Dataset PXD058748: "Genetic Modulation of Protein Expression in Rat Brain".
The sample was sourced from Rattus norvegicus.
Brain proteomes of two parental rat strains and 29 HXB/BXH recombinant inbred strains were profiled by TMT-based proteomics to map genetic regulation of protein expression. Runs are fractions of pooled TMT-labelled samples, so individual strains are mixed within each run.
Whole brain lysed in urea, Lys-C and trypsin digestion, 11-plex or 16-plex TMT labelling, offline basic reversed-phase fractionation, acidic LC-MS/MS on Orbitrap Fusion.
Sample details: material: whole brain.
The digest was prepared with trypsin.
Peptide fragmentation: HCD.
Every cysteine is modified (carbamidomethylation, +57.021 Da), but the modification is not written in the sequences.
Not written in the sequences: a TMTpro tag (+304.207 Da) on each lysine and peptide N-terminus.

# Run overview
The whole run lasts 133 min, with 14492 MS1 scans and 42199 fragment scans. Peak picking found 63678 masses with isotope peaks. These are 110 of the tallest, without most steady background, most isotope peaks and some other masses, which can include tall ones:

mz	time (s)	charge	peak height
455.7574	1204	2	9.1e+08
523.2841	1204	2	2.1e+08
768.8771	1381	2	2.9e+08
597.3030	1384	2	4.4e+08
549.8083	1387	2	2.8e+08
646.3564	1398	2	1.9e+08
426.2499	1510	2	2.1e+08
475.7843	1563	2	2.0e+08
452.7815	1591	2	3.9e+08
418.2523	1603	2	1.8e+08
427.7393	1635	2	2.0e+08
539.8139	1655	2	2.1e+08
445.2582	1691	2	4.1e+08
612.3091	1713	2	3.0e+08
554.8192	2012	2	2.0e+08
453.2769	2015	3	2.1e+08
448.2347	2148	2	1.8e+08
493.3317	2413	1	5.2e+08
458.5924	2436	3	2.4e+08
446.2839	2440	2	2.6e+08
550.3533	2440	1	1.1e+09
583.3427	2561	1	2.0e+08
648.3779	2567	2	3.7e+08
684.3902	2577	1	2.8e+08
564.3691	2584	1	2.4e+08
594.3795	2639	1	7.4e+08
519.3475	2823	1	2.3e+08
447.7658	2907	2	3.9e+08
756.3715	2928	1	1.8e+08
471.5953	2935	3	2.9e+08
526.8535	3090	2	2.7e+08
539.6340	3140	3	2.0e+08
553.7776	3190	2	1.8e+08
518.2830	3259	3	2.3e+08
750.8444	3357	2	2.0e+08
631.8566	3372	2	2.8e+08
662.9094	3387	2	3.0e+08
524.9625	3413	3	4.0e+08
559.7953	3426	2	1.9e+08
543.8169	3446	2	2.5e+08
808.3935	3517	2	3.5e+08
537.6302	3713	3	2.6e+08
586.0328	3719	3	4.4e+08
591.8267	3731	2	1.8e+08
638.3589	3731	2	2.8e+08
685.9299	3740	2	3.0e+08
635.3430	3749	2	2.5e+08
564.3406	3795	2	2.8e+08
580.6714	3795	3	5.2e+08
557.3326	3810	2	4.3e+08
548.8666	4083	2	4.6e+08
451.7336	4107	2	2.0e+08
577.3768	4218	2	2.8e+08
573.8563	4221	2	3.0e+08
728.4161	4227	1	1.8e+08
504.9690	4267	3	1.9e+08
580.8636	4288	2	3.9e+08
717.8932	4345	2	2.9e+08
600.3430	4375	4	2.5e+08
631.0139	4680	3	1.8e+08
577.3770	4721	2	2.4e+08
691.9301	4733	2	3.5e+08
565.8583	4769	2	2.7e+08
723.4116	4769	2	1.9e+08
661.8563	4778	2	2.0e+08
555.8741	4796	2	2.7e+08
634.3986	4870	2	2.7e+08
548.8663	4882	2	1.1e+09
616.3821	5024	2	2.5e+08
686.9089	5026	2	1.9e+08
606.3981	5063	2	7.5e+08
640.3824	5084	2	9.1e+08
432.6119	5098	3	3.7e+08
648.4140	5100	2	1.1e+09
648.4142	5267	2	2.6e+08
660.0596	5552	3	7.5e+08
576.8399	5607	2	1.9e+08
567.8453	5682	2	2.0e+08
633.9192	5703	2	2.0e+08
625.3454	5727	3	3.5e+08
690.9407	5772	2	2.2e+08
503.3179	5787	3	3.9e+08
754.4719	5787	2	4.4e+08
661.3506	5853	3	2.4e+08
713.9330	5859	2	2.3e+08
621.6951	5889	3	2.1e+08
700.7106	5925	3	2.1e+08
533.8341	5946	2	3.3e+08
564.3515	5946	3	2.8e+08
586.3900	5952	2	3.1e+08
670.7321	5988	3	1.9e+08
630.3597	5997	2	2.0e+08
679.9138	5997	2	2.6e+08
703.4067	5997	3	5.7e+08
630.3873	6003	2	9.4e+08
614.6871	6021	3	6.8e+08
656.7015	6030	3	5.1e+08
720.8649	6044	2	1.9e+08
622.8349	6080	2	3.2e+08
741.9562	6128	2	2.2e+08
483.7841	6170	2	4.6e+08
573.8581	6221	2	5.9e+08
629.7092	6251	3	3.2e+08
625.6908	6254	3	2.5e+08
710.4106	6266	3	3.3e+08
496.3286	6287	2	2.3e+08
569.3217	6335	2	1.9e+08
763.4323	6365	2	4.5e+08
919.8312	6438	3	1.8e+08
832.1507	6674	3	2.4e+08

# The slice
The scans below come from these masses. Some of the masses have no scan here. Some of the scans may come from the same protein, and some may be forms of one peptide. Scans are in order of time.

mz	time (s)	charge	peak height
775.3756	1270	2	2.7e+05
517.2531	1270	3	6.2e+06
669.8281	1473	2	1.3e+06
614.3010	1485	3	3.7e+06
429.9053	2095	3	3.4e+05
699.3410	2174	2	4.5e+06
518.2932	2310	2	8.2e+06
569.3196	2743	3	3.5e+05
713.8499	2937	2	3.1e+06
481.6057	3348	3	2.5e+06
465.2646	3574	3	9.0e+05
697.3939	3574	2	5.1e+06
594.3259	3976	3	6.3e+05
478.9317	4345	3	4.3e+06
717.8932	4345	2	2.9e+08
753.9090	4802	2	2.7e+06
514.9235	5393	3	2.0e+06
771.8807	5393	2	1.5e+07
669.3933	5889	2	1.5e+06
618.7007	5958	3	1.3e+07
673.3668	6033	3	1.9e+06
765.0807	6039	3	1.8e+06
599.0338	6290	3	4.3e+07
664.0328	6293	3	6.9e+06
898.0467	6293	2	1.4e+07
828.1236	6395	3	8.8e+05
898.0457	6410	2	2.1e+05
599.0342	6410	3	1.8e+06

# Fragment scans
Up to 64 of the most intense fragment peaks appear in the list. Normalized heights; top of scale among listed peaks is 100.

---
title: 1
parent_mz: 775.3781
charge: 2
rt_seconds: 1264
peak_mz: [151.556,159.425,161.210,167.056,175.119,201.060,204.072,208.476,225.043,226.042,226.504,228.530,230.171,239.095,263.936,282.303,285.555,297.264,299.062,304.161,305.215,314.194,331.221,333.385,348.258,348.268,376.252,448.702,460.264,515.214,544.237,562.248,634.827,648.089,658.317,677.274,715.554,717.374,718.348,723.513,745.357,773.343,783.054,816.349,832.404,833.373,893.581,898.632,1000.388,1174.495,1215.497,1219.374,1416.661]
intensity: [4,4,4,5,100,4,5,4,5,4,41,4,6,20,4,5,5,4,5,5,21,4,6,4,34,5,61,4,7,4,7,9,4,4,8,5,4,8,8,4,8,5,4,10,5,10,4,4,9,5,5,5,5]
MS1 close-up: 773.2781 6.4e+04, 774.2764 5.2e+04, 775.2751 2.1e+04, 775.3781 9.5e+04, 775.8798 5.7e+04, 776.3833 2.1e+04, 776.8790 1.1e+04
Peak assignments: 175.119 (y1 +R), 331.221 (y2 +R), 460.264 (y3 +E), 718.348 (y5 +EE), 833.373 (y6 +D), 1174.495 (y9 +PED), 376.252 (b1 +A), 717.374 (b4 +PED), 832.404 (b5 +D), 314.194 (y2-NH3), 816.349 (y6-NH3), 348.258 (a1), 544.237 (int EEER), 305.215 (intact tag)
Leading candidate: APEDDEEERR
Certainty: 98%
Source protein: Mitochondrial inner membrane m-AAA protease component paraplegin (Spg7, Q7TT47)

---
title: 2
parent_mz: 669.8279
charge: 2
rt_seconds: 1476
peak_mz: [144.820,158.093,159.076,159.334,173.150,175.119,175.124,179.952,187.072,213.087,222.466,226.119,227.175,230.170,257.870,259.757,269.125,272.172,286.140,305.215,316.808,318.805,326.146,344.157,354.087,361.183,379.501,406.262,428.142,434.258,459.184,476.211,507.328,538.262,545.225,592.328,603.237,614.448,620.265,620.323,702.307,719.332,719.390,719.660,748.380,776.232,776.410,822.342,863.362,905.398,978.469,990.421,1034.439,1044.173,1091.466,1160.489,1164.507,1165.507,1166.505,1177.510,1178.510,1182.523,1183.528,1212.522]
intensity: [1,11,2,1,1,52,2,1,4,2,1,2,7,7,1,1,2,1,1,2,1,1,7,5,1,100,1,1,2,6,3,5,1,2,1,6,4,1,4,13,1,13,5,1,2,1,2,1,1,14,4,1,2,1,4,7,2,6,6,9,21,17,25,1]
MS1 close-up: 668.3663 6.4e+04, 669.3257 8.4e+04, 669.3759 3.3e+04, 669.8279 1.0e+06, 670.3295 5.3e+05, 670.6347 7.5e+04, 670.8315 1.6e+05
Peak assignments: 175.119 (y1 +R), 361.183 (y3 +GE), 476.211 (y4 +D), 620.265 (y6 +GS), 719.332 (y7 +V), 905.398 (y9 +GE), 434.258 (b1 +E), 620.323 (b3 +GE), 719.390 (b4 +V), 776.410 (b5 +G), 978.469 (b7 +SD), 158.093 (y1-NH3), 344.157 (y3-NH3), 459.184 (y4-NH3), 603.237 (y6-NH3), 702.307 (y7-NH3), 406.262 (a1), 592.328 (a3), 159.076 (int GE-CO), 187.072 (int GE), 286.140 (int GEV), 305.215 (intact tag)
Leading candidate: EGEVGSDGER
Certainty: 99%
Source protein: F-box protein 10 (Fbxo10, A0ABK0LMG6)

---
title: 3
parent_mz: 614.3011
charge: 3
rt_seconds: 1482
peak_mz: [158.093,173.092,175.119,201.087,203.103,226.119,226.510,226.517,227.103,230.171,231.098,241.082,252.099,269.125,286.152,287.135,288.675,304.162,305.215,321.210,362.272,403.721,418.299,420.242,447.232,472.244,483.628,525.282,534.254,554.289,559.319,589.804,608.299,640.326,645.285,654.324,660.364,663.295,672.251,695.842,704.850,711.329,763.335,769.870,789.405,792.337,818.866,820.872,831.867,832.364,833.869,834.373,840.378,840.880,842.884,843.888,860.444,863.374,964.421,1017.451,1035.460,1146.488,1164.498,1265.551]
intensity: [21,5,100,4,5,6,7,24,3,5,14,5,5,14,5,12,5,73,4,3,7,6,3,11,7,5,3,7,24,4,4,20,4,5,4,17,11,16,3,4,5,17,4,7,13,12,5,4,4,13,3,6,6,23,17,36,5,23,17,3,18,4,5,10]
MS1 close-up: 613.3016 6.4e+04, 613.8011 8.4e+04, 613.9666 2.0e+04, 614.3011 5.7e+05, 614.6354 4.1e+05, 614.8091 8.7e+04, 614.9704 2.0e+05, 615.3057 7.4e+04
Peak assignments: 175.119 (y1 +R), 304.162 (y2 +E), 534.254 (y4 +TE), 663.295 (y5 +E), 792.337 (y6 +E), 863.374 (y7 +A), 964.421 (y8 +T), 1035.460 (y9 +A), 1164.498 (y10 +E), 1265.551 (y11 +T), 711.329 (y12²⁺ +R), 420.242 (b1 +D), 288.675 (b2²⁺ +R), 403.721 (b4²⁺ +TE), 525.282 (b7²⁺ +ATA), 589.804 (b8²⁺ +E), 654.324 (b9²⁺ +E), 704.850 (b10²⁺ +T), 158.093 (y1-NH3), 286.152 (y2-H2O), 287.135 (y2-NH3), 645.285 (y5-H2O), 1017.451 (y9-H2O), 1146.488 (y10-H2O), 559.319 (b2-NH3), 660.364 (b3-NH3), 789.405 (b4-NH3), 860.444 (b5-NH3), 695.842 (b10-H2O²⁺), 608.299 (p-H2O³⁺), 173.092 (int AT), 201.087 (int EA), 203.103 (int TE-CO), 231.098 (int TE), 305.215 (intact tag)
Leading candidate: DRTEATAEETEER
Certainty: 99%
Source protein: Nuclear receptor co-repressor 1 (Ncor1, A0ABK0M011)

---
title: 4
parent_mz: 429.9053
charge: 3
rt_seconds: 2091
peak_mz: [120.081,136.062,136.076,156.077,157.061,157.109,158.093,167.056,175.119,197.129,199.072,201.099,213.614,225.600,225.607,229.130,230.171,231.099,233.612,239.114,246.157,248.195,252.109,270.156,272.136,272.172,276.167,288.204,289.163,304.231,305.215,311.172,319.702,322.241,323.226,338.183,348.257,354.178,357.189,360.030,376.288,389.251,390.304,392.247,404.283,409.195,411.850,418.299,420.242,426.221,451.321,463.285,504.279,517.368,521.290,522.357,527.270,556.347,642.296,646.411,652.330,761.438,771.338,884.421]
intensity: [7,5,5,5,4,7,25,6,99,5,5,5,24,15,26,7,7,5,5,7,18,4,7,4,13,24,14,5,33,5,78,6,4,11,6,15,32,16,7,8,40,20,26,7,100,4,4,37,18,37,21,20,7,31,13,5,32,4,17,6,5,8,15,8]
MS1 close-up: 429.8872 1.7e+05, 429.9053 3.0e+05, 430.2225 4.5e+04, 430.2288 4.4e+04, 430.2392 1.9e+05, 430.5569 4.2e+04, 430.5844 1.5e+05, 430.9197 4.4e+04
Peak assignments: 175.119 (y1 +R), 289.163 (y2 +N), 426.221 (y3 +H), 213.614 (y3²⁺), 527.270 (y4 +T), 642.296 (y5 +D), 771.338 (y6 +E), 884.421 (y7 +L), 404.283 (b1 +V), 517.368 (b2 +L), 646.411 (b3 +E), 761.438 (b4 +D), 157.109 (y1-H2O), 158.093 (y1-NH3), 272.136 (y2-NH3), 409.195 (y3-NH3), 376.288 (a1), 239.114 (int TH), 252.109 (int HN), 305.215 (intact tag)
Leading candidate: VLEDTHNR
Certainty: 99%
Source protein: Myosin Vb (Myo5b, A0ABK0L669)

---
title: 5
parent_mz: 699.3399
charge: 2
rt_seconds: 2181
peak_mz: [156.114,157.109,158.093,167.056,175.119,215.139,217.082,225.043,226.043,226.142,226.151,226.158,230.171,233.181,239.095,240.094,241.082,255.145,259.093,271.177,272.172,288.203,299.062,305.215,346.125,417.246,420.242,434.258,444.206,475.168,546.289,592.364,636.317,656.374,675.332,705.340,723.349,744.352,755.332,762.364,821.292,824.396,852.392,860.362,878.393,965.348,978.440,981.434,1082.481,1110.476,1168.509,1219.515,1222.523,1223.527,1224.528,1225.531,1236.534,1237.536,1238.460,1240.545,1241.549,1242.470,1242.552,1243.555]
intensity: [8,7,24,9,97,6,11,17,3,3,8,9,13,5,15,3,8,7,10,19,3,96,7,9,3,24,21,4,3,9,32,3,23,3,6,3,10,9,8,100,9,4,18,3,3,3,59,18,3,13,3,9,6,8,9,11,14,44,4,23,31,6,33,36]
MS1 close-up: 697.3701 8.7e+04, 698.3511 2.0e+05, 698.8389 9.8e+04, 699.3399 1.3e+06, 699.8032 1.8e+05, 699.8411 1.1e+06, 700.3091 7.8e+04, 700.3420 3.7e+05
Peak assignments: 175.119 (y1 +R), 288.203 (y2 +I), 417.246 (y3 +E), 546.289 (y4 +E), 675.332 (y5 +E), 762.364 (y6 +S), 978.440 (y8 +TD), 420.242 (b1 +D), 636.317 (b3 +TD), 723.349 (b4 +S), 852.392 (b5 +E), 981.434 (b6 +E), 1110.476 (b7 +E), 157.109 (y1-H2O), 158.093 (y1-NH3), 271.177 (y2-NH3), 744.352 (y6-H2O), 860.362 (y7-NH3), 705.340 (b4-H2O), 824.396 (a5), 1082.481 (a7), 217.082 (int TD), 241.082 (int EE-H2O), 259.093 (int EE), 346.125 (int SEE), 475.168 (int SEEE), 305.215 (intact tag)
Leading candidate: DTDSEEEIR
Certainty: 99%
Source protein: Calmodulin-1 (Calm1, P0DP29) (or a close relative)

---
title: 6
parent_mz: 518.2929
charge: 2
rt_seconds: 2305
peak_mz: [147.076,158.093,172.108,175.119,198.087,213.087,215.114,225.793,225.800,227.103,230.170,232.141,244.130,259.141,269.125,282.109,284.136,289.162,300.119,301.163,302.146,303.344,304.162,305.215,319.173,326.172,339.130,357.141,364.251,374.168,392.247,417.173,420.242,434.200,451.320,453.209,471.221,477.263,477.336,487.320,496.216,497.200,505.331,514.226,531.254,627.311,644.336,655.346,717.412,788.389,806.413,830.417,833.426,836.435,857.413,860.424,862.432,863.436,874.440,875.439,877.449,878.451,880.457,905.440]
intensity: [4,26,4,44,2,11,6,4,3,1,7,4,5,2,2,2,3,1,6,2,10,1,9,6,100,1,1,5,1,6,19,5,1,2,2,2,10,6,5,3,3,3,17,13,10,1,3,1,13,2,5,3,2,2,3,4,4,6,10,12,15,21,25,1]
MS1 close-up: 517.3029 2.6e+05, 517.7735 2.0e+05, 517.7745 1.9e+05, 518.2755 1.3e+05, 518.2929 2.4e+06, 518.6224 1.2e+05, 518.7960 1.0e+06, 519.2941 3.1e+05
Peak assignments: 175.119 (y1 +R), 232.141 (y2 +G), 319.173 (y3 +S), 434.200 (y4 +D), 531.254 (y5 +P), 644.336 (y6 +L), 392.247 (b1 +S), 505.331 (b2 +L), 717.412 (b4 +PD), 158.093 (y1-NH3), 215.114 (y2-NH3), 301.163 (y3-H2O), 302.146 (y3-NH3), 417.173 (y4-NH3), 514.226 (y5-NH3), 627.311 (y6-NH3), 487.320 (b2-H2O), 364.251 (a1), 477.336 (a2), 213.087 (int PD), 282.109 (int PDS-H2O), 300.119 (int PDS), 326.172 (int LPD), 357.141 (int PDSG), 305.215 (intact tag)
Leading candidate: SLPDSGR
Certainty: 98%
Source protein: Disks large-associated protein 3 (Dlgap3, P97838)

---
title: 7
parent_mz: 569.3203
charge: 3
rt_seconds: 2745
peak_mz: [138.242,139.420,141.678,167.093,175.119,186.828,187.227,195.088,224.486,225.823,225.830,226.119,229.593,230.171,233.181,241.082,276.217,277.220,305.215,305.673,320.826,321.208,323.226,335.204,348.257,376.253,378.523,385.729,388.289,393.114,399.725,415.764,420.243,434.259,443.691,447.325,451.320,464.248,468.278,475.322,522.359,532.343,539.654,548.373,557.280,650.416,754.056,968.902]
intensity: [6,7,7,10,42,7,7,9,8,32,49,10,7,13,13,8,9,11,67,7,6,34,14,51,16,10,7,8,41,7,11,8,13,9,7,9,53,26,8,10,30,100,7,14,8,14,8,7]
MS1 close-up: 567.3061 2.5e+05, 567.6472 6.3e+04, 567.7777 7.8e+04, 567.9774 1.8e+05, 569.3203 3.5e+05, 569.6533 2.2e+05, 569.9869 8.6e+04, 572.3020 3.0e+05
Peak assignments: 451.320 (y1 +K), 522.359 (y2 +A), 650.416 (y4 +GA), 475.322 (b2 +GI), 532.343 (b3 +G), 335.204 (b4²⁺ +H), 399.725 (b5²⁺ +E), 464.248 (b6²⁺ +E), 557.280 (b8²⁺ +EG), 447.325 (a2), 305.215 (intact tag)
Leading candidate: GIGHEEEGAAK
Certainty: 99%
Source protein: Interferon-gamma-inducible GTPase Ifgga1 protein (RGD1309362, Q4V797)

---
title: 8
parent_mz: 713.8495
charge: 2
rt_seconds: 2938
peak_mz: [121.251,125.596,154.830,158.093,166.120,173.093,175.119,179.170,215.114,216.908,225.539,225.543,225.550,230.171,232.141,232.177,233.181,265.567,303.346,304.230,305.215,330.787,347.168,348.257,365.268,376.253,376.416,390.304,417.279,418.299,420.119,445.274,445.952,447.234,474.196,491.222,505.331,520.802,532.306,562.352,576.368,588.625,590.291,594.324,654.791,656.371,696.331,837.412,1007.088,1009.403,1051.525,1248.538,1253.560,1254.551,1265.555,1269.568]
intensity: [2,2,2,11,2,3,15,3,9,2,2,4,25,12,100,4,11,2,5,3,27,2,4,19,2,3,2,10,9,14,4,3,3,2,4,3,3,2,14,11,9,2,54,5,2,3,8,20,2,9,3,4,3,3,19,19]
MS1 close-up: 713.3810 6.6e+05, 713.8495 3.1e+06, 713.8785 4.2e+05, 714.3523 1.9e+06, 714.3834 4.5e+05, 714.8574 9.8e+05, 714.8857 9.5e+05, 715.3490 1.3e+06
Peak assignments: 175.119 (y1 +R), 232.141 (y2 +G), 347.168 (y3 +D), 491.222 (y5 +GS), 590.291 (y6 +V), 1009.403 (y10), 418.299 (b1 +L), 505.331 (b2 +S), 562.352 (b3 +G), 837.412 (b5 +CD), 158.093 (y1-NH3), 215.114 (y2-NH3), 474.196 (y5-NH3), 390.304 (a1), 420.119 (int SGCD), 305.215 (intact tag)
Leading candidate: LSGCDVGSDGR
Certainty: 99%
Source protein: RT1 class Ia, locus A1 (ENSRNOG00000069209, A0A8I5ZMP3)

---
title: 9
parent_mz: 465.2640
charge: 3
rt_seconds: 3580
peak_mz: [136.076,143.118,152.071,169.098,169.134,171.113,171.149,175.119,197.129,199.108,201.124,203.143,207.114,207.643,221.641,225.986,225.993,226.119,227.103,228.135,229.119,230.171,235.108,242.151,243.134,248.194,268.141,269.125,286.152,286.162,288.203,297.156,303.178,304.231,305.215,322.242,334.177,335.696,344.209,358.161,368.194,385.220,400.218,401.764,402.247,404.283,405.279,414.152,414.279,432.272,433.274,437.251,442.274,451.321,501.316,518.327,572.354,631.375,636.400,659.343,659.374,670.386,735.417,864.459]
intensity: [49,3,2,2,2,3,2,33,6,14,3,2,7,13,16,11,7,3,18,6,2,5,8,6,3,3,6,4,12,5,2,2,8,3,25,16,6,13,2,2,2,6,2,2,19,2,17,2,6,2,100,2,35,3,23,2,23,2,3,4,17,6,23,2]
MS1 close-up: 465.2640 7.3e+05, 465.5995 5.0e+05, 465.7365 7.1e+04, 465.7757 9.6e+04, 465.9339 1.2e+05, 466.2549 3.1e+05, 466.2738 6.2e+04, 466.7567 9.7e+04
Peak assignments: 175.119 (y1 +R), 303.178 (y2 +Q), 402.247 (y3 +V), 501.316 (y4 +V), 572.354 (y5 +A), 735.417 (y6 +Y), 864.459 (y7 +E), 433.274 (b1 +Q), 659.374 (b3 +PE), 286.152 (y2-NH3), 385.220 (y3-NH3), 405.279 (a1), 631.375 (a3), 143.118 (int AV-CO), 171.113 (int AV), 199.108 (int PE-CO), 207.114 (int YA-CO), 227.103 (int PE), 228.135 (int VQ), 235.108 (int YA), 334.177 (int YAV), 659.343 (int PEYAVV), 136.076 (imm. Y), 305.215 (intact tag)
Leading candidate: QPEYAVVQR
Certainty: 99%
Source protein: RCG62174, isoform CRA_b (rCG_62174, A6HBE8)

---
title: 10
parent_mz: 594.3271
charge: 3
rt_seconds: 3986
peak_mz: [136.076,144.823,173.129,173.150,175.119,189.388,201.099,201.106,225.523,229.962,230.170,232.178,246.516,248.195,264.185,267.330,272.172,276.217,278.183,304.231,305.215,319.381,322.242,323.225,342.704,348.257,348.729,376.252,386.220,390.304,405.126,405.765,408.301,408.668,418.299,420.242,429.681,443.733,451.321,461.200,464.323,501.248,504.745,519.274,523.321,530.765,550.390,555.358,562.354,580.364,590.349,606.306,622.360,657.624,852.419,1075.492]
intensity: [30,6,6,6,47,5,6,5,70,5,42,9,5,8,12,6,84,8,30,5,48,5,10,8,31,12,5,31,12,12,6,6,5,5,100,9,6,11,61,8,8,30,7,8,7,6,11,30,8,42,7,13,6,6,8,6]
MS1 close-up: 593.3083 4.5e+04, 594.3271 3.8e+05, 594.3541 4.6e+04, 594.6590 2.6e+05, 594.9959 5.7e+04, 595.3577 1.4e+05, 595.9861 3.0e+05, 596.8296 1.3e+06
Peak assignments: 451.321 (y1 +K), 580.364 (y2 +E), 418.299 (b1 +L), 555.358 (b2 +H), 278.183 (b2²⁺), 342.704 (b3²⁺ +E), 386.220 (b4²⁺ +S), 443.733 (b5²⁺ +D), 501.248 (b6²⁺ +D), 562.354 (y2-H2O), 390.304 (a1), 405.126 (int SDDS), 305.215 (intact tag)
Leading candidate: LHESDDSLEK
Certainty: 99%
Source protein: Chaperone Ric-8B (Ric8b, Q80ZG0)

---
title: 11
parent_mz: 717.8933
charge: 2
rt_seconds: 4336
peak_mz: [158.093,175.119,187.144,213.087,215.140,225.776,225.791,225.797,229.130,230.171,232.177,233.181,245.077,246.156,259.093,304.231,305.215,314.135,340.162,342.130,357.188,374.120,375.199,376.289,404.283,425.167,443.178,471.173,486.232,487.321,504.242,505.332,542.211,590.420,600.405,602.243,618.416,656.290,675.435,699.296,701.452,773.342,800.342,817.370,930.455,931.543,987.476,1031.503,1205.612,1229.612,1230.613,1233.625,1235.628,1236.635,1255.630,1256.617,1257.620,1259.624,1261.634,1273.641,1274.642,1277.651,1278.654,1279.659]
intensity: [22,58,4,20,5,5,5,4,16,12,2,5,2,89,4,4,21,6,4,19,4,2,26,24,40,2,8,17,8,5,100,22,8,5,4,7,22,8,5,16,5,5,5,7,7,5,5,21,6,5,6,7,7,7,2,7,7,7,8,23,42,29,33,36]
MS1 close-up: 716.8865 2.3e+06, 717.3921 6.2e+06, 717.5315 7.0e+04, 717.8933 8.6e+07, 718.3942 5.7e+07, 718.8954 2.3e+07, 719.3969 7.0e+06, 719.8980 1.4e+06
Peak assignments: 175.119 (y1 +R), 246.156 (y2 +A), 375.199 (y3 +E), 504.242 (y4 +E), 817.370 (y7 +TPD), 930.455 (y8 +L), 1031.503 (y9 +T), 404.283 (b1 +V), 505.332 (b2 +T), 618.416 (b3 +L), 931.543 (b6 +TPD), 158.093 (y1-NH3), 229.130 (y2-NH3), 357.188 (y3-H2O), 486.232 (y4-H2O), 602.243 (y5-NH3), 699.296 (y6-NH3), 800.342 (y7-NH3), 487.321 (b2-H2O), 600.405 (b3-H2O), 701.452 (b4-H2O), 376.289 (a1), 590.420 (a3), 187.144 (int TL-CO), 213.087 (int PD), 215.140 (int TL), 245.077 (int DE), 259.093 (int EE), 314.135 (int TPD), 342.130 (int PDE), 374.120 (int DEE), 443.178 (int TPDE), 471.173 (int PDEE), 542.211 (int PDEEA), 305.215 (intact tag)
Leading candidate: VTLTPDEEAR
Certainty: 99%
Source protein: L-lactate dehydrogenase A chain (Ldha, P04642)

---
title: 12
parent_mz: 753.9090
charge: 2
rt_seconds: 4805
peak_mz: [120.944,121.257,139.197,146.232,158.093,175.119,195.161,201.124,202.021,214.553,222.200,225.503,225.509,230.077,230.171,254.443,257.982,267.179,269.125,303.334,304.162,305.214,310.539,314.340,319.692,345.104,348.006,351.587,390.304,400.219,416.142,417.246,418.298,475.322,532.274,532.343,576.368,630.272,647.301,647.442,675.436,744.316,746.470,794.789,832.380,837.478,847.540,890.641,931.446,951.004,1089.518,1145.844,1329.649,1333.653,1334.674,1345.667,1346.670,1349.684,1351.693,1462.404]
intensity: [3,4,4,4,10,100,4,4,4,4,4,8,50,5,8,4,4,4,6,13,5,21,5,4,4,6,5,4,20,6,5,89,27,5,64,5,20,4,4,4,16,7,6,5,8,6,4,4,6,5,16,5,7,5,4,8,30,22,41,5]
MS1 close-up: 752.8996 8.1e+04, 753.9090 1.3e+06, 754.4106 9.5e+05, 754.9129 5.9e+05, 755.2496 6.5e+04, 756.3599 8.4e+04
Peak assignments: 175.119 (y1 +R), 304.162 (y2 +E), 417.246 (y3 +L), 532.274 (y4 +D), 647.301 (y5 +D), 832.380 (y7 +AN), 931.446 (y8 +V), 1089.518 (y10 +GT), 418.298 (b1 +I), 475.322 (b2 +G), 576.368 (b3 +T), 675.436 (b4 +V), 746.470 (b5 +A), 158.093 (y1-NH3), 400.219 (y3-NH3), 630.272 (y5-NH3), 744.316 (y6-NH3), 390.304 (a1), 647.442 (a4), 201.124 (int TV), 230.077 (int ND), 345.104 (int NDD), 416.142 (int ANDD), 305.214 (intact tag)
Leading candidate: IGTVANDDLER
Certainty: 99%
Source protein: NBAS subunit of NRZ tethering complex (Nbas, F1M0U5)

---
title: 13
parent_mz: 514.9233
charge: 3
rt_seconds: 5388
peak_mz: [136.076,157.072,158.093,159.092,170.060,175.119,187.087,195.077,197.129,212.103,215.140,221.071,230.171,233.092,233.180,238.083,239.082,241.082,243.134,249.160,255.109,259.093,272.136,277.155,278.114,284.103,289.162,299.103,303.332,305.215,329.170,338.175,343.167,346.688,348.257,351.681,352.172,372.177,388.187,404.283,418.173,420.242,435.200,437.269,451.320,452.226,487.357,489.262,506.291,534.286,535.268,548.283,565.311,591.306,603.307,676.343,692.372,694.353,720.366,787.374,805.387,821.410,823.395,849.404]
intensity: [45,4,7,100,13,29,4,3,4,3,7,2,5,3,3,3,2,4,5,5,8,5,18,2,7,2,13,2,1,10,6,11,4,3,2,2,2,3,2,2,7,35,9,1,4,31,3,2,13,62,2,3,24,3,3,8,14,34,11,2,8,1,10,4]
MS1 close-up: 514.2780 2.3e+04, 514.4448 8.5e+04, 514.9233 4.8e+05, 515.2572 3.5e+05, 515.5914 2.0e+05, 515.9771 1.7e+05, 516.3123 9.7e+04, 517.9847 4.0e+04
Peak assignments: 175.119 (y1 +R), 289.162 (y2 +N), 452.226 (y3 +Y), 565.311 (y4 +L), 694.353 (y5 +E), 823.395 (y6 +E), 420.242 (b1 +D), 534.286 (b2 +N), 720.366 (b3 +W), 849.404 (b4 +E), 158.093 (y1-NH3), 272.136 (y2-NH3), 435.200 (y3-NH3), 548.283 (y4-NH3), 676.343 (y5-H2O), 805.387 (y6-H2O), 506.291 (a2), 692.372 (a3), 821.410 (a4), 215.140 (int EL-CO), 241.082 (int EE-H2O), 243.134 (int EL), 249.160 (int LY-CO), 259.093 (int EE), 277.155 (int LY), 278.114 (int YN), 372.177 (int EEL), 136.076 (imm. Y), 159.092 (imm. W), 305.215 (intact tag)
Leading candidate: DNWEELYNR
Certainty: 99%
Source protein: Aminopeptidase (Npepps, F1M9V7)

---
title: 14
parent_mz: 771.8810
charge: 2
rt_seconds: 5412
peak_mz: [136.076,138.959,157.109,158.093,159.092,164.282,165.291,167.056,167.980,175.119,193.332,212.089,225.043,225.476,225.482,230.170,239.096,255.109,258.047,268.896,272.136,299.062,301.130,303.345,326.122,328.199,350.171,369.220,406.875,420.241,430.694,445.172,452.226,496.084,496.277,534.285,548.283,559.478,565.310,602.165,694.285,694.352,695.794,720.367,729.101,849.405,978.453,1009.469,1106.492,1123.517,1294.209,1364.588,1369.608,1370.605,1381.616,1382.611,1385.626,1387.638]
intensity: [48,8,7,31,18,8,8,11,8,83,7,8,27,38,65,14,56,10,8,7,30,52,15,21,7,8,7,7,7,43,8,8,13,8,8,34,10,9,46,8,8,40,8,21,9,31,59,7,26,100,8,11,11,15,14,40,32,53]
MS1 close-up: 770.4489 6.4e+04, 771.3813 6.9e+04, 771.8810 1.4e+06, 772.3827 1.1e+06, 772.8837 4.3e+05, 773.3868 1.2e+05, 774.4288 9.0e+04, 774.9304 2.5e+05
The same neutral mass as scan 13, in a different charge state and at about the same time. Recurring here: that scan's b1, b2, b3, b4, y1, y3, y4 and y5.
Peak assignments: 175.119 (y1 +R), 452.226 (y3 +YN), 565.310 (y4 +L), 694.352 (y5 +E), 1009.469 (y7 +WE), 1123.517 (y8 +N), 420.241 (b1 +D), 534.285 (b2 +N), 720.367 (b3 +W), 849.405 (b4 +E), 978.453 (b5 +E), 157.109 (y1-H2O), 158.093 (y1-NH3), 272.136 (y2-NH3), 548.283 (y4-NH3), 1106.492 (y8-NH3), 301.130 (int NW), 445.172 (int WEE), 136.076 (imm. Y), 159.092 (imm. W)
Leading candidate: DNWEELYNR
Certainty: 99%
Source protein: Aminopeptidase (Npepps, F1M9V7)

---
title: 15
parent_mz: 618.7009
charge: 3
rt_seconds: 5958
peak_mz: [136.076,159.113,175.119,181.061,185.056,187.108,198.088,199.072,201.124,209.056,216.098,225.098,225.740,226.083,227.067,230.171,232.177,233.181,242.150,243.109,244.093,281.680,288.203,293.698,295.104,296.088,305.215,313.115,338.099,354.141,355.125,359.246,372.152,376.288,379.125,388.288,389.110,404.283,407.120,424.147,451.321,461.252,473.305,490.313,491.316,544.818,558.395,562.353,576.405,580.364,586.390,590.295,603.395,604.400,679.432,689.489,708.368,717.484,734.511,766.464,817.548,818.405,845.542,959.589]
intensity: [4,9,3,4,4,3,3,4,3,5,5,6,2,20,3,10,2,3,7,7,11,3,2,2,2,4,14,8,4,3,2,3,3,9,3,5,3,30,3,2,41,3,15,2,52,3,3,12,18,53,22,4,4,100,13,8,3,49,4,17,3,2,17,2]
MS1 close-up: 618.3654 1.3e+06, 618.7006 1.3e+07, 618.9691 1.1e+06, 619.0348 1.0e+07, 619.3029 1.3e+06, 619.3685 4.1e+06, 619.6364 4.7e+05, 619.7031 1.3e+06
Peak assignments: 451.321 (y1 +K), 580.364 (y2 +E), 679.432 (y3 +V), 766.464 (y4 +S), 404.283 (b1 +V), 491.316 (b2 +S), 604.400 (b3 +L), 717.484 (b4 +L), 845.542 (b5 +Q), 959.589 (b6 +N), 562.353 (y2-H2O), 281.680 (y2-H2O²⁺), 473.305 (b2-H2O), 586.390 (b3-H2O), 376.288 (a1), 576.405 (a3), 689.489 (a4), 817.548 (a5), 159.113 (int SV-CO), 187.108 (int SV), 201.124 (int SL), 216.098 (int NE-CO), 226.083 (int NE-H2O), 242.150 (int LQ), 243.109 (int QN), 244.093 (int NE), 354.141 (int QNE-H2O), 372.152 (int QNE), 305.215 (intact tag)
Leading candidate: VSLLQNESVEK
Certainty: 99%
Source protein: TNF receptor-associated factor (Traf3, A0A0G2K7X2)

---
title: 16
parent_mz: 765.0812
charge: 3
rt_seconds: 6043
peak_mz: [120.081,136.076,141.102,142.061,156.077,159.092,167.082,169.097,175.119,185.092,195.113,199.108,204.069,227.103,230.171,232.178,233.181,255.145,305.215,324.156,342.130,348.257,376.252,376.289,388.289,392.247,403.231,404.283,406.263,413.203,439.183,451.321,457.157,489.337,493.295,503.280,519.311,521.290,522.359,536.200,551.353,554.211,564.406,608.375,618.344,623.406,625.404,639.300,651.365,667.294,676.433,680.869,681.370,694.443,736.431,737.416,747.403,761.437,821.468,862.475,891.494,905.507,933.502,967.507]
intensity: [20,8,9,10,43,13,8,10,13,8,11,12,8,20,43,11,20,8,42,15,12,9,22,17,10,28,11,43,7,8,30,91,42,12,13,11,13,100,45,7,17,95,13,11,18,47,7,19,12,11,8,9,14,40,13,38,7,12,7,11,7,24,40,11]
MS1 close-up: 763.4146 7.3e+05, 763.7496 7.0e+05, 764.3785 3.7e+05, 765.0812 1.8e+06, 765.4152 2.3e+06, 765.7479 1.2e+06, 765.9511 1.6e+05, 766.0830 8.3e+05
Peak assignments: 451.321 (y1 +K), 522.359 (y2 +A), 623.406 (y3 +T), 694.443 (y4 +A), 680.869 (y10²⁺), 392.247 (b1 +S), 521.290 (b2 +E), 618.344 (b3 +P), 933.502 (b6 +FPA), 676.433 (y4-H2O), 503.280 (b2-H2O), 747.403 (b4-H2O), 493.295 (a2), 905.507 (a6), 324.156 (int PPE), 342.130 (int PED), 439.183 (int PPED), 457.157 (int PEDD), 554.211 (int PPEDD), 667.294 (int PPEDDI), 120.081 (imm. F), 305.215 (intact tag), 681.370 (y10²⁺ iso1)
Leading candidate: SEPFPAPPEDDIATAK
Certainty: 99%
Source protein: Katanin p80 WD40 repeat-containing subunit B1 (Katnb1, A0A0G2JX20)

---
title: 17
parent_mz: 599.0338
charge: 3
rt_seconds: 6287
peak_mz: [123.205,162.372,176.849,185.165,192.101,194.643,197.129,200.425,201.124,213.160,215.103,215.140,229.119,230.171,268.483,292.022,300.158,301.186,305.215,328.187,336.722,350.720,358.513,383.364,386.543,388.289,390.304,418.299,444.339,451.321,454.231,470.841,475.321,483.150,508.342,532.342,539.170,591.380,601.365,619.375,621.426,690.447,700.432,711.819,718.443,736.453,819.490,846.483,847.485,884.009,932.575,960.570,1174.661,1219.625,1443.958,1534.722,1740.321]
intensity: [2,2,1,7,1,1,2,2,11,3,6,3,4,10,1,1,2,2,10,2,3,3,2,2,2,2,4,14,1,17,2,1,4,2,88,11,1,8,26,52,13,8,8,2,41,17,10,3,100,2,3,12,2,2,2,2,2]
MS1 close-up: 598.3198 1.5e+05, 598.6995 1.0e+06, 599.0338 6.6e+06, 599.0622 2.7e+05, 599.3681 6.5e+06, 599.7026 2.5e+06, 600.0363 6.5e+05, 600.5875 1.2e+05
Peak assignments: 451.321 (y1 +K), 508.342 (y2 +G), 621.426 (y3 +I), 736.453 (y4 +D), 418.299 (b1 +L), 475.321 (b2 +G), 532.342 (b3 +G), 619.375 (b4 +S), 718.443 (b5 +V), 847.485 (b6 +E), 960.570 (b7 +L), 1174.661 (b9 +VD), 601.365 (b4-H2O), 700.432 (b5-H2O), 390.304 (a1), 591.380 (a4), 690.447 (a5), 819.490 (a6), 932.575 (a7), 185.165 (int LV-CO), 201.124 (int VE-CO), 213.160 (int LV), 215.103 (int VD), 229.119 (int VE), 328.187 (int LVD), 305.215 (intact tag)
Leading candidate: LGGSVELVDIGK
Certainty: 99%
Source protein: Cytosolic non-specific dipeptidase (Cndp2, Q6Q0N1)

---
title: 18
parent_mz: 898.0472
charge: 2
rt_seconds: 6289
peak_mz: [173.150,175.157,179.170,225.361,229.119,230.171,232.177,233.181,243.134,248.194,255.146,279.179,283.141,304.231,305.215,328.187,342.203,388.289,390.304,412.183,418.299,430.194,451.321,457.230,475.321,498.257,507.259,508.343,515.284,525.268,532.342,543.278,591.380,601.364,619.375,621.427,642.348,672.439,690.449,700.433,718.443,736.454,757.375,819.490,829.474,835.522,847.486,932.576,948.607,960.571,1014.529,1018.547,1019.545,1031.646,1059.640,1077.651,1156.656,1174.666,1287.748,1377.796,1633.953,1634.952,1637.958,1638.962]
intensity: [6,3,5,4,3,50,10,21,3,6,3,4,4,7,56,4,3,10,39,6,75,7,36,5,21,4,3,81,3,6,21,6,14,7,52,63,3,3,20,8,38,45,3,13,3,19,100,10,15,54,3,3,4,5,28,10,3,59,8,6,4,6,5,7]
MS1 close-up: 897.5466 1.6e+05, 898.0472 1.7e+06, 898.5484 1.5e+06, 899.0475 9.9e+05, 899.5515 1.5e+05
Same neutral mass as scan 17, in a different charge state and at about the same time. The peaks in common include that scan's b5, b6, b7, b9, y1, y2, y3 and y4.
Peak assignments: 451.321 (y1 +K), 508.343 (y2 +G), 621.427 (y3 +I), 736.454 (y4 +D), 835.522 (y5 +V), 948.607 (y6 +L), 1077.651 (y7 +E), 1377.796 (y11), 418.299 (b1 +L), 475.321 (b2 +G), 532.342 (b3 +G), 619.375 (b4 +S), 718.443 (b5 +V), 847.486 (b6 +E), 960.571 (b7 +L), 1059.640 (b8 +V), 1174.666 (b9 +D), 1287.748 (b10 +I), 601.364 (b4-H2O), 700.433 (b5-H2O), 829.474 (b6-H2O), 1156.656 (b9-H2O), 390.304 (a1), 591.380 (a4), 690.449 (a5), 819.490 (a6), 932.576 (a7), 1031.646 (a8), 229.119 (int VE), 243.134 (int EL), 328.187 (int LVD), 342.203 (int VEL), 457.230 (int ELVD), 305.215 (intact tag)
Leading candidate: LGGSVELVDIGK
Certainty: 99%
Source protein: Cytosolic non-specific dipeptidase (Cndp2, Q6Q0N1)

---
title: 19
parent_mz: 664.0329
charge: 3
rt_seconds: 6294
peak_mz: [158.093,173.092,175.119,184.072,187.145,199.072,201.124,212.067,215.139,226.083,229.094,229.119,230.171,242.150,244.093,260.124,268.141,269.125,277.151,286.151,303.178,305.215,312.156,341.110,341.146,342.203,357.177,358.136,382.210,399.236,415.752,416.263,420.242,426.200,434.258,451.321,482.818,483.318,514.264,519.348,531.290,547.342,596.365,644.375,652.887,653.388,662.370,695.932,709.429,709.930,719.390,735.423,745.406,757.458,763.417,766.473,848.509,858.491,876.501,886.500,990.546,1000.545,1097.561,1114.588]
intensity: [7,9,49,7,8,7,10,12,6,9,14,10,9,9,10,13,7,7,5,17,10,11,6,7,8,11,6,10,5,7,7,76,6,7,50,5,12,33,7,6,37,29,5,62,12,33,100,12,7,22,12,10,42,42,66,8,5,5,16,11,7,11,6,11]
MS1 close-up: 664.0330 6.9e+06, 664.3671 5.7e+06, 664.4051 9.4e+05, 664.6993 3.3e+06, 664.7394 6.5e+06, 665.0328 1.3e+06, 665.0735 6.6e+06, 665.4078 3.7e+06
Peak assignments: 175.119 (y1 +R), 303.178 (y2 +Q), 416.263 (y3 +L), 531.290 (y4 +D), 644.375 (y5 +I), 757.458 (y6 +I), 886.500 (y7 +E), 1000.545 (y8 +N), 1114.588 (y9 +N), 434.258 (b1 +E), 547.342 (b2 +L), 662.370 (b3 +D), 763.417 (b4 +T), 876.501 (b5 +L), 990.546 (b6 +N), 158.093 (y1-NH3), 286.151 (y2-NH3), 399.236 (y3-NH3), 514.264 (y4-NH3), 1097.561 (y9-NH3), 745.406 (b4-H2O), 858.491 (b5-H2O), 519.348 (a2), 735.423 (a4), 848.509 (a5), 187.145 (int TL-CO), 201.124 (int LD-CO), 215.139 (int TL), 226.083 (int NE-H2O), 229.094 (int NN), 229.119 (int LD), 242.150 (int LQ), 244.093 (int NE), 342.203 (int IID), 357.177 (int NEI), 358.136 (int NNE), 305.215 (intact tag)
Leading candidate: ELDTLNNEIIDLQR
Certainty: 99%
Source protein: Epidermal growth factor receptor pathway substrate 15 (Eps15, A0A8I5YC99)

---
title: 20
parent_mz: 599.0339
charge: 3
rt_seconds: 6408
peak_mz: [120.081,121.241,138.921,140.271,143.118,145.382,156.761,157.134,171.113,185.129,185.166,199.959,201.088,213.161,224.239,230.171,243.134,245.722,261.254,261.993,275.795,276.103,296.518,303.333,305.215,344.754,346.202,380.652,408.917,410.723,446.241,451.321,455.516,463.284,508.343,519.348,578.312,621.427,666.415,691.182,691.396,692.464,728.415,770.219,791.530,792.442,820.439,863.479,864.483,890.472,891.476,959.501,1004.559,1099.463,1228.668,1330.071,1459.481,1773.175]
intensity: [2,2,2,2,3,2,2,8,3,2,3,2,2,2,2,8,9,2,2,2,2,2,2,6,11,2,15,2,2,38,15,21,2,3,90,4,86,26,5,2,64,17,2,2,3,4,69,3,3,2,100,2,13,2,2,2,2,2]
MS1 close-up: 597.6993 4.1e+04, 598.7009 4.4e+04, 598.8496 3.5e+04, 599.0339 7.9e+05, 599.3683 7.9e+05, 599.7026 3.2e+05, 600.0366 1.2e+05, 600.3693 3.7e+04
Peak assignments: 451.321 (y1 +K), 508.343 (y2 +G), 621.427 (y3 +I), 692.464 (y4 +A), 791.530 (y5 +V), 463.284 (b2 +GT), 578.312 (b3 +D), 691.396 (b4 +L), 820.439 (b5 +E), 891.476 (b6 +A), 1004.559 (b7 +L), 792.442 (a5), 863.479 (a6), 143.118 (int VA-CO), 157.134 (int AL-CO), 171.113 (int VA), 185.129 (int AL), 185.166 (int LV-CO), 201.088 (int EA), 213.161 (int LV), 243.134 (int LE), 305.215 (intact tag)
Leading candidate: GTDLEALVAIGK
Certainty: 99%
Source protein: NBAS subunit of NRZ tethering complex (Nbas, F1M0U5)

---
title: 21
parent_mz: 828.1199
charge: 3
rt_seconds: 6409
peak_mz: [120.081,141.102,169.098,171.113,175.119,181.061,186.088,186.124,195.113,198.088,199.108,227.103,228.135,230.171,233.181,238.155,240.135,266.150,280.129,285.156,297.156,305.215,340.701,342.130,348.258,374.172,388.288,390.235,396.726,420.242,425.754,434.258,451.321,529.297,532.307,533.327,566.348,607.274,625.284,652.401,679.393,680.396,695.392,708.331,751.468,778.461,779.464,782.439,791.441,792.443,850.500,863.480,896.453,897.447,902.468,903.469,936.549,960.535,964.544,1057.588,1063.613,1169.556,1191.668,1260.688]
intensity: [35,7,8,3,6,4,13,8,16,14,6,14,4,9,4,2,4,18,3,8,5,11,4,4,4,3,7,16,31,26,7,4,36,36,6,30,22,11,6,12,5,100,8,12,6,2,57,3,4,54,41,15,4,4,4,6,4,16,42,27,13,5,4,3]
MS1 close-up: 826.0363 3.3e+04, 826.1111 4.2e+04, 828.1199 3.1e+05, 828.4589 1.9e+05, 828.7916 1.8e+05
Peak assignments: 451.321 (y1 +K), 566.348 (y2 +D), 695.392 (y3 +E), 792.443 (y4 +P), 396.726 (y4²⁺), 863.480 (y5 +A), 960.535 (y6 +P), 1057.588 (y7 +P), 529.297 (y7²⁺), 420.242 (b1 +D), 533.327 (b2 +L), 680.396 (b3 +F), 779.464 (b4 +V), 850.500 (b5 +A), 964.544 (b6 +N), 1063.613 (b7 +V), 1191.668 (b8 +Q), 1260.688 (b9-H2O), 652.401 (a3), 751.468 (a4), 936.549 (a6), 141.102 (int PA-CO), 169.098 (int PA), 171.113 (int VA), 186.088 (int AN), 195.113 (int PP), 199.108 (int PE-CO), 227.103 (int PE), 228.135 (int VQ), 266.150 (int PPA), 285.156 (int VAN), 342.130 (int PED), 607.274 (int PPAPED), 120.081 (imm. F), 305.215 (intact tag)
Leading candidate: DLFVANVQSFPPAPEDK
Certainty: 99%
Source protein: Beta-arrestin-1 (Arrb1, P29066)

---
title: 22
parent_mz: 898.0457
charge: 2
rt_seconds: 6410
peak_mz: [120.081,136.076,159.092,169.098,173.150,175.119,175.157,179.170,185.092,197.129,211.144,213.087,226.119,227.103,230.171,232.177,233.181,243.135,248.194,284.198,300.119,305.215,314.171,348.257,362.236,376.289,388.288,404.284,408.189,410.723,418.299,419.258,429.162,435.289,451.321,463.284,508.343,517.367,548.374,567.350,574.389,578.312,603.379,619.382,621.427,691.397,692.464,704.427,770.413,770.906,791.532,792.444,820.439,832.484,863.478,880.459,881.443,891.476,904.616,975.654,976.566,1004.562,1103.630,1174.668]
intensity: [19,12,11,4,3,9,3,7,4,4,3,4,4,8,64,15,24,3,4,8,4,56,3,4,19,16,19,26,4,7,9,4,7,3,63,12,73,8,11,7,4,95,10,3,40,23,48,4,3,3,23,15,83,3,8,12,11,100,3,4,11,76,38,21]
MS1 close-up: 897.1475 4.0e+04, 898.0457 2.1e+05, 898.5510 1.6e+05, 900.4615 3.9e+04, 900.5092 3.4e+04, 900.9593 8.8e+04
The same neutral mass as scan 20, in a different charge state and at about the same time. Shared peaks include that scan's b5, b6, b7, y1, y2, y3, y4 and y5.
Peak assignments: 451.321 (y1 +K), 508.343 (y2 +G), 621.427 (y3 +I), 692.464 (y4 +A), 791.532 (y5 +V), 904.616 (y6 +L), 975.654 (y7 +A), 362.236 (b1 +G), 463.284 (b2 +T), 578.312 (b3 +D), 691.397 (b4 +L), 820.439 (b5 +E), 891.476 (b6 +A), 1004.562 (b7 +L), 1103.630 (b8 +V), 1174.668 (b9 +A), 435.289 (a2), 792.444 (a5), 863.478 (a6), 976.566 (a7), 243.135 (int LE), 284.198 (int ALV), 314.171 (int LEA), 305.215 (intact tag)
Leading candidate: GTDLEALVAIGK
Certainty: 99%
Source protein: NBAS subunit of NRZ tethering complex (Nbas, F1M0U5)

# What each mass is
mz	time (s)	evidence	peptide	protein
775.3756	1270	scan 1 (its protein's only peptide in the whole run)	APEDDEEERR	Spg7 (rests on one peptide)
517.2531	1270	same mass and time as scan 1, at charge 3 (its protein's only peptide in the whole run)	APEDDEEERR	Spg7 (rests on one peptide)
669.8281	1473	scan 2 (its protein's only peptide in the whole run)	EGEVGSDGER	Fbxo10 (rests on one peptide)
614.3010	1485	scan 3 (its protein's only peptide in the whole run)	DRTEATAEETEER	Ncor1 (rests on one peptide)
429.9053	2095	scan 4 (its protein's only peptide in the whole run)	VLEDTHNR	Myo5b (rests on one peptide)
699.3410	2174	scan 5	DTDSEEEIR	Calm1 (or a close relative)
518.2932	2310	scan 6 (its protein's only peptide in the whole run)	SLPDSGR	Dlgap3 (rests on one peptide)
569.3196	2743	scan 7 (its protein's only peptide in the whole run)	GIGHEEEGAAK	Interferon-gamma-inducible GTPase Ifgga1 protein (Q4V797) (rests on one peptide)
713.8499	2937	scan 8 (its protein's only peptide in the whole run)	LSGCDVGSDGR	RT1 class Ia, locus A1 (A0A8I5ZMP3) (rests on one peptide)
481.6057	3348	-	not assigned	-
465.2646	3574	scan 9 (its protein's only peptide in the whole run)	QPEYAVVQR	RCG62174, isoform CRA_b (A6HBE8) (rests on one peptide)
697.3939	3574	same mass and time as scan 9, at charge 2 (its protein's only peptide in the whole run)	QPEYAVVQR	RCG62174, isoform CRA_b (A6HBE8) (rests on one peptide)
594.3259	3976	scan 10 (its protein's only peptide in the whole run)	LHESDDSLEK	Ric8b (rests on one peptide)
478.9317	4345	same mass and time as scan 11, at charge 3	VTLTPDEEAR	Ldha
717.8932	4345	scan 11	VTLTPDEEAR	Ldha
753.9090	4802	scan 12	IGTVANDDLER	Nbas
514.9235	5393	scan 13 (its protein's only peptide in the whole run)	DNWEELYNR	Npepps (rests on one peptide)
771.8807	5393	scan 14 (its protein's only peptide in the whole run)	DNWEELYNR	Npepps (rests on one peptide)
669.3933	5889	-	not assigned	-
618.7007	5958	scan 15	VSLLQNESVEK	Traf3
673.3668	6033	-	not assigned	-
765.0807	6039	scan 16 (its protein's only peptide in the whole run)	SEPFPAPPEDDIATAK	Katnb1 (rests on one peptide)
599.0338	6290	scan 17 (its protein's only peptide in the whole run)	LGGSVELVDIGK	Cndp2 (rests on one peptide)
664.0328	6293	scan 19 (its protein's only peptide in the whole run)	ELDTLNNEIIDLQR	Eps15 (rests on one peptide)
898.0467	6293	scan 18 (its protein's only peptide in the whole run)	LGGSVELVDIGK	Cndp2 (rests on one peptide)
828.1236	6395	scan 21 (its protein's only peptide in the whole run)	DLFVANVQSFPPAPEDK	Arrb1 (rests on one peptide)
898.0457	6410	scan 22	GTDLEALVAIGK	Nbas
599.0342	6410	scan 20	GTDLEALVAIGK	Nbas

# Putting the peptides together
- Scans 12, 20 and 22: 2 peptides of NBAS subunit of NRZ tethering complex (Nbas, F1M0U5). These scans cover residues 643-654 and 1492-1502 of its 2393 residues.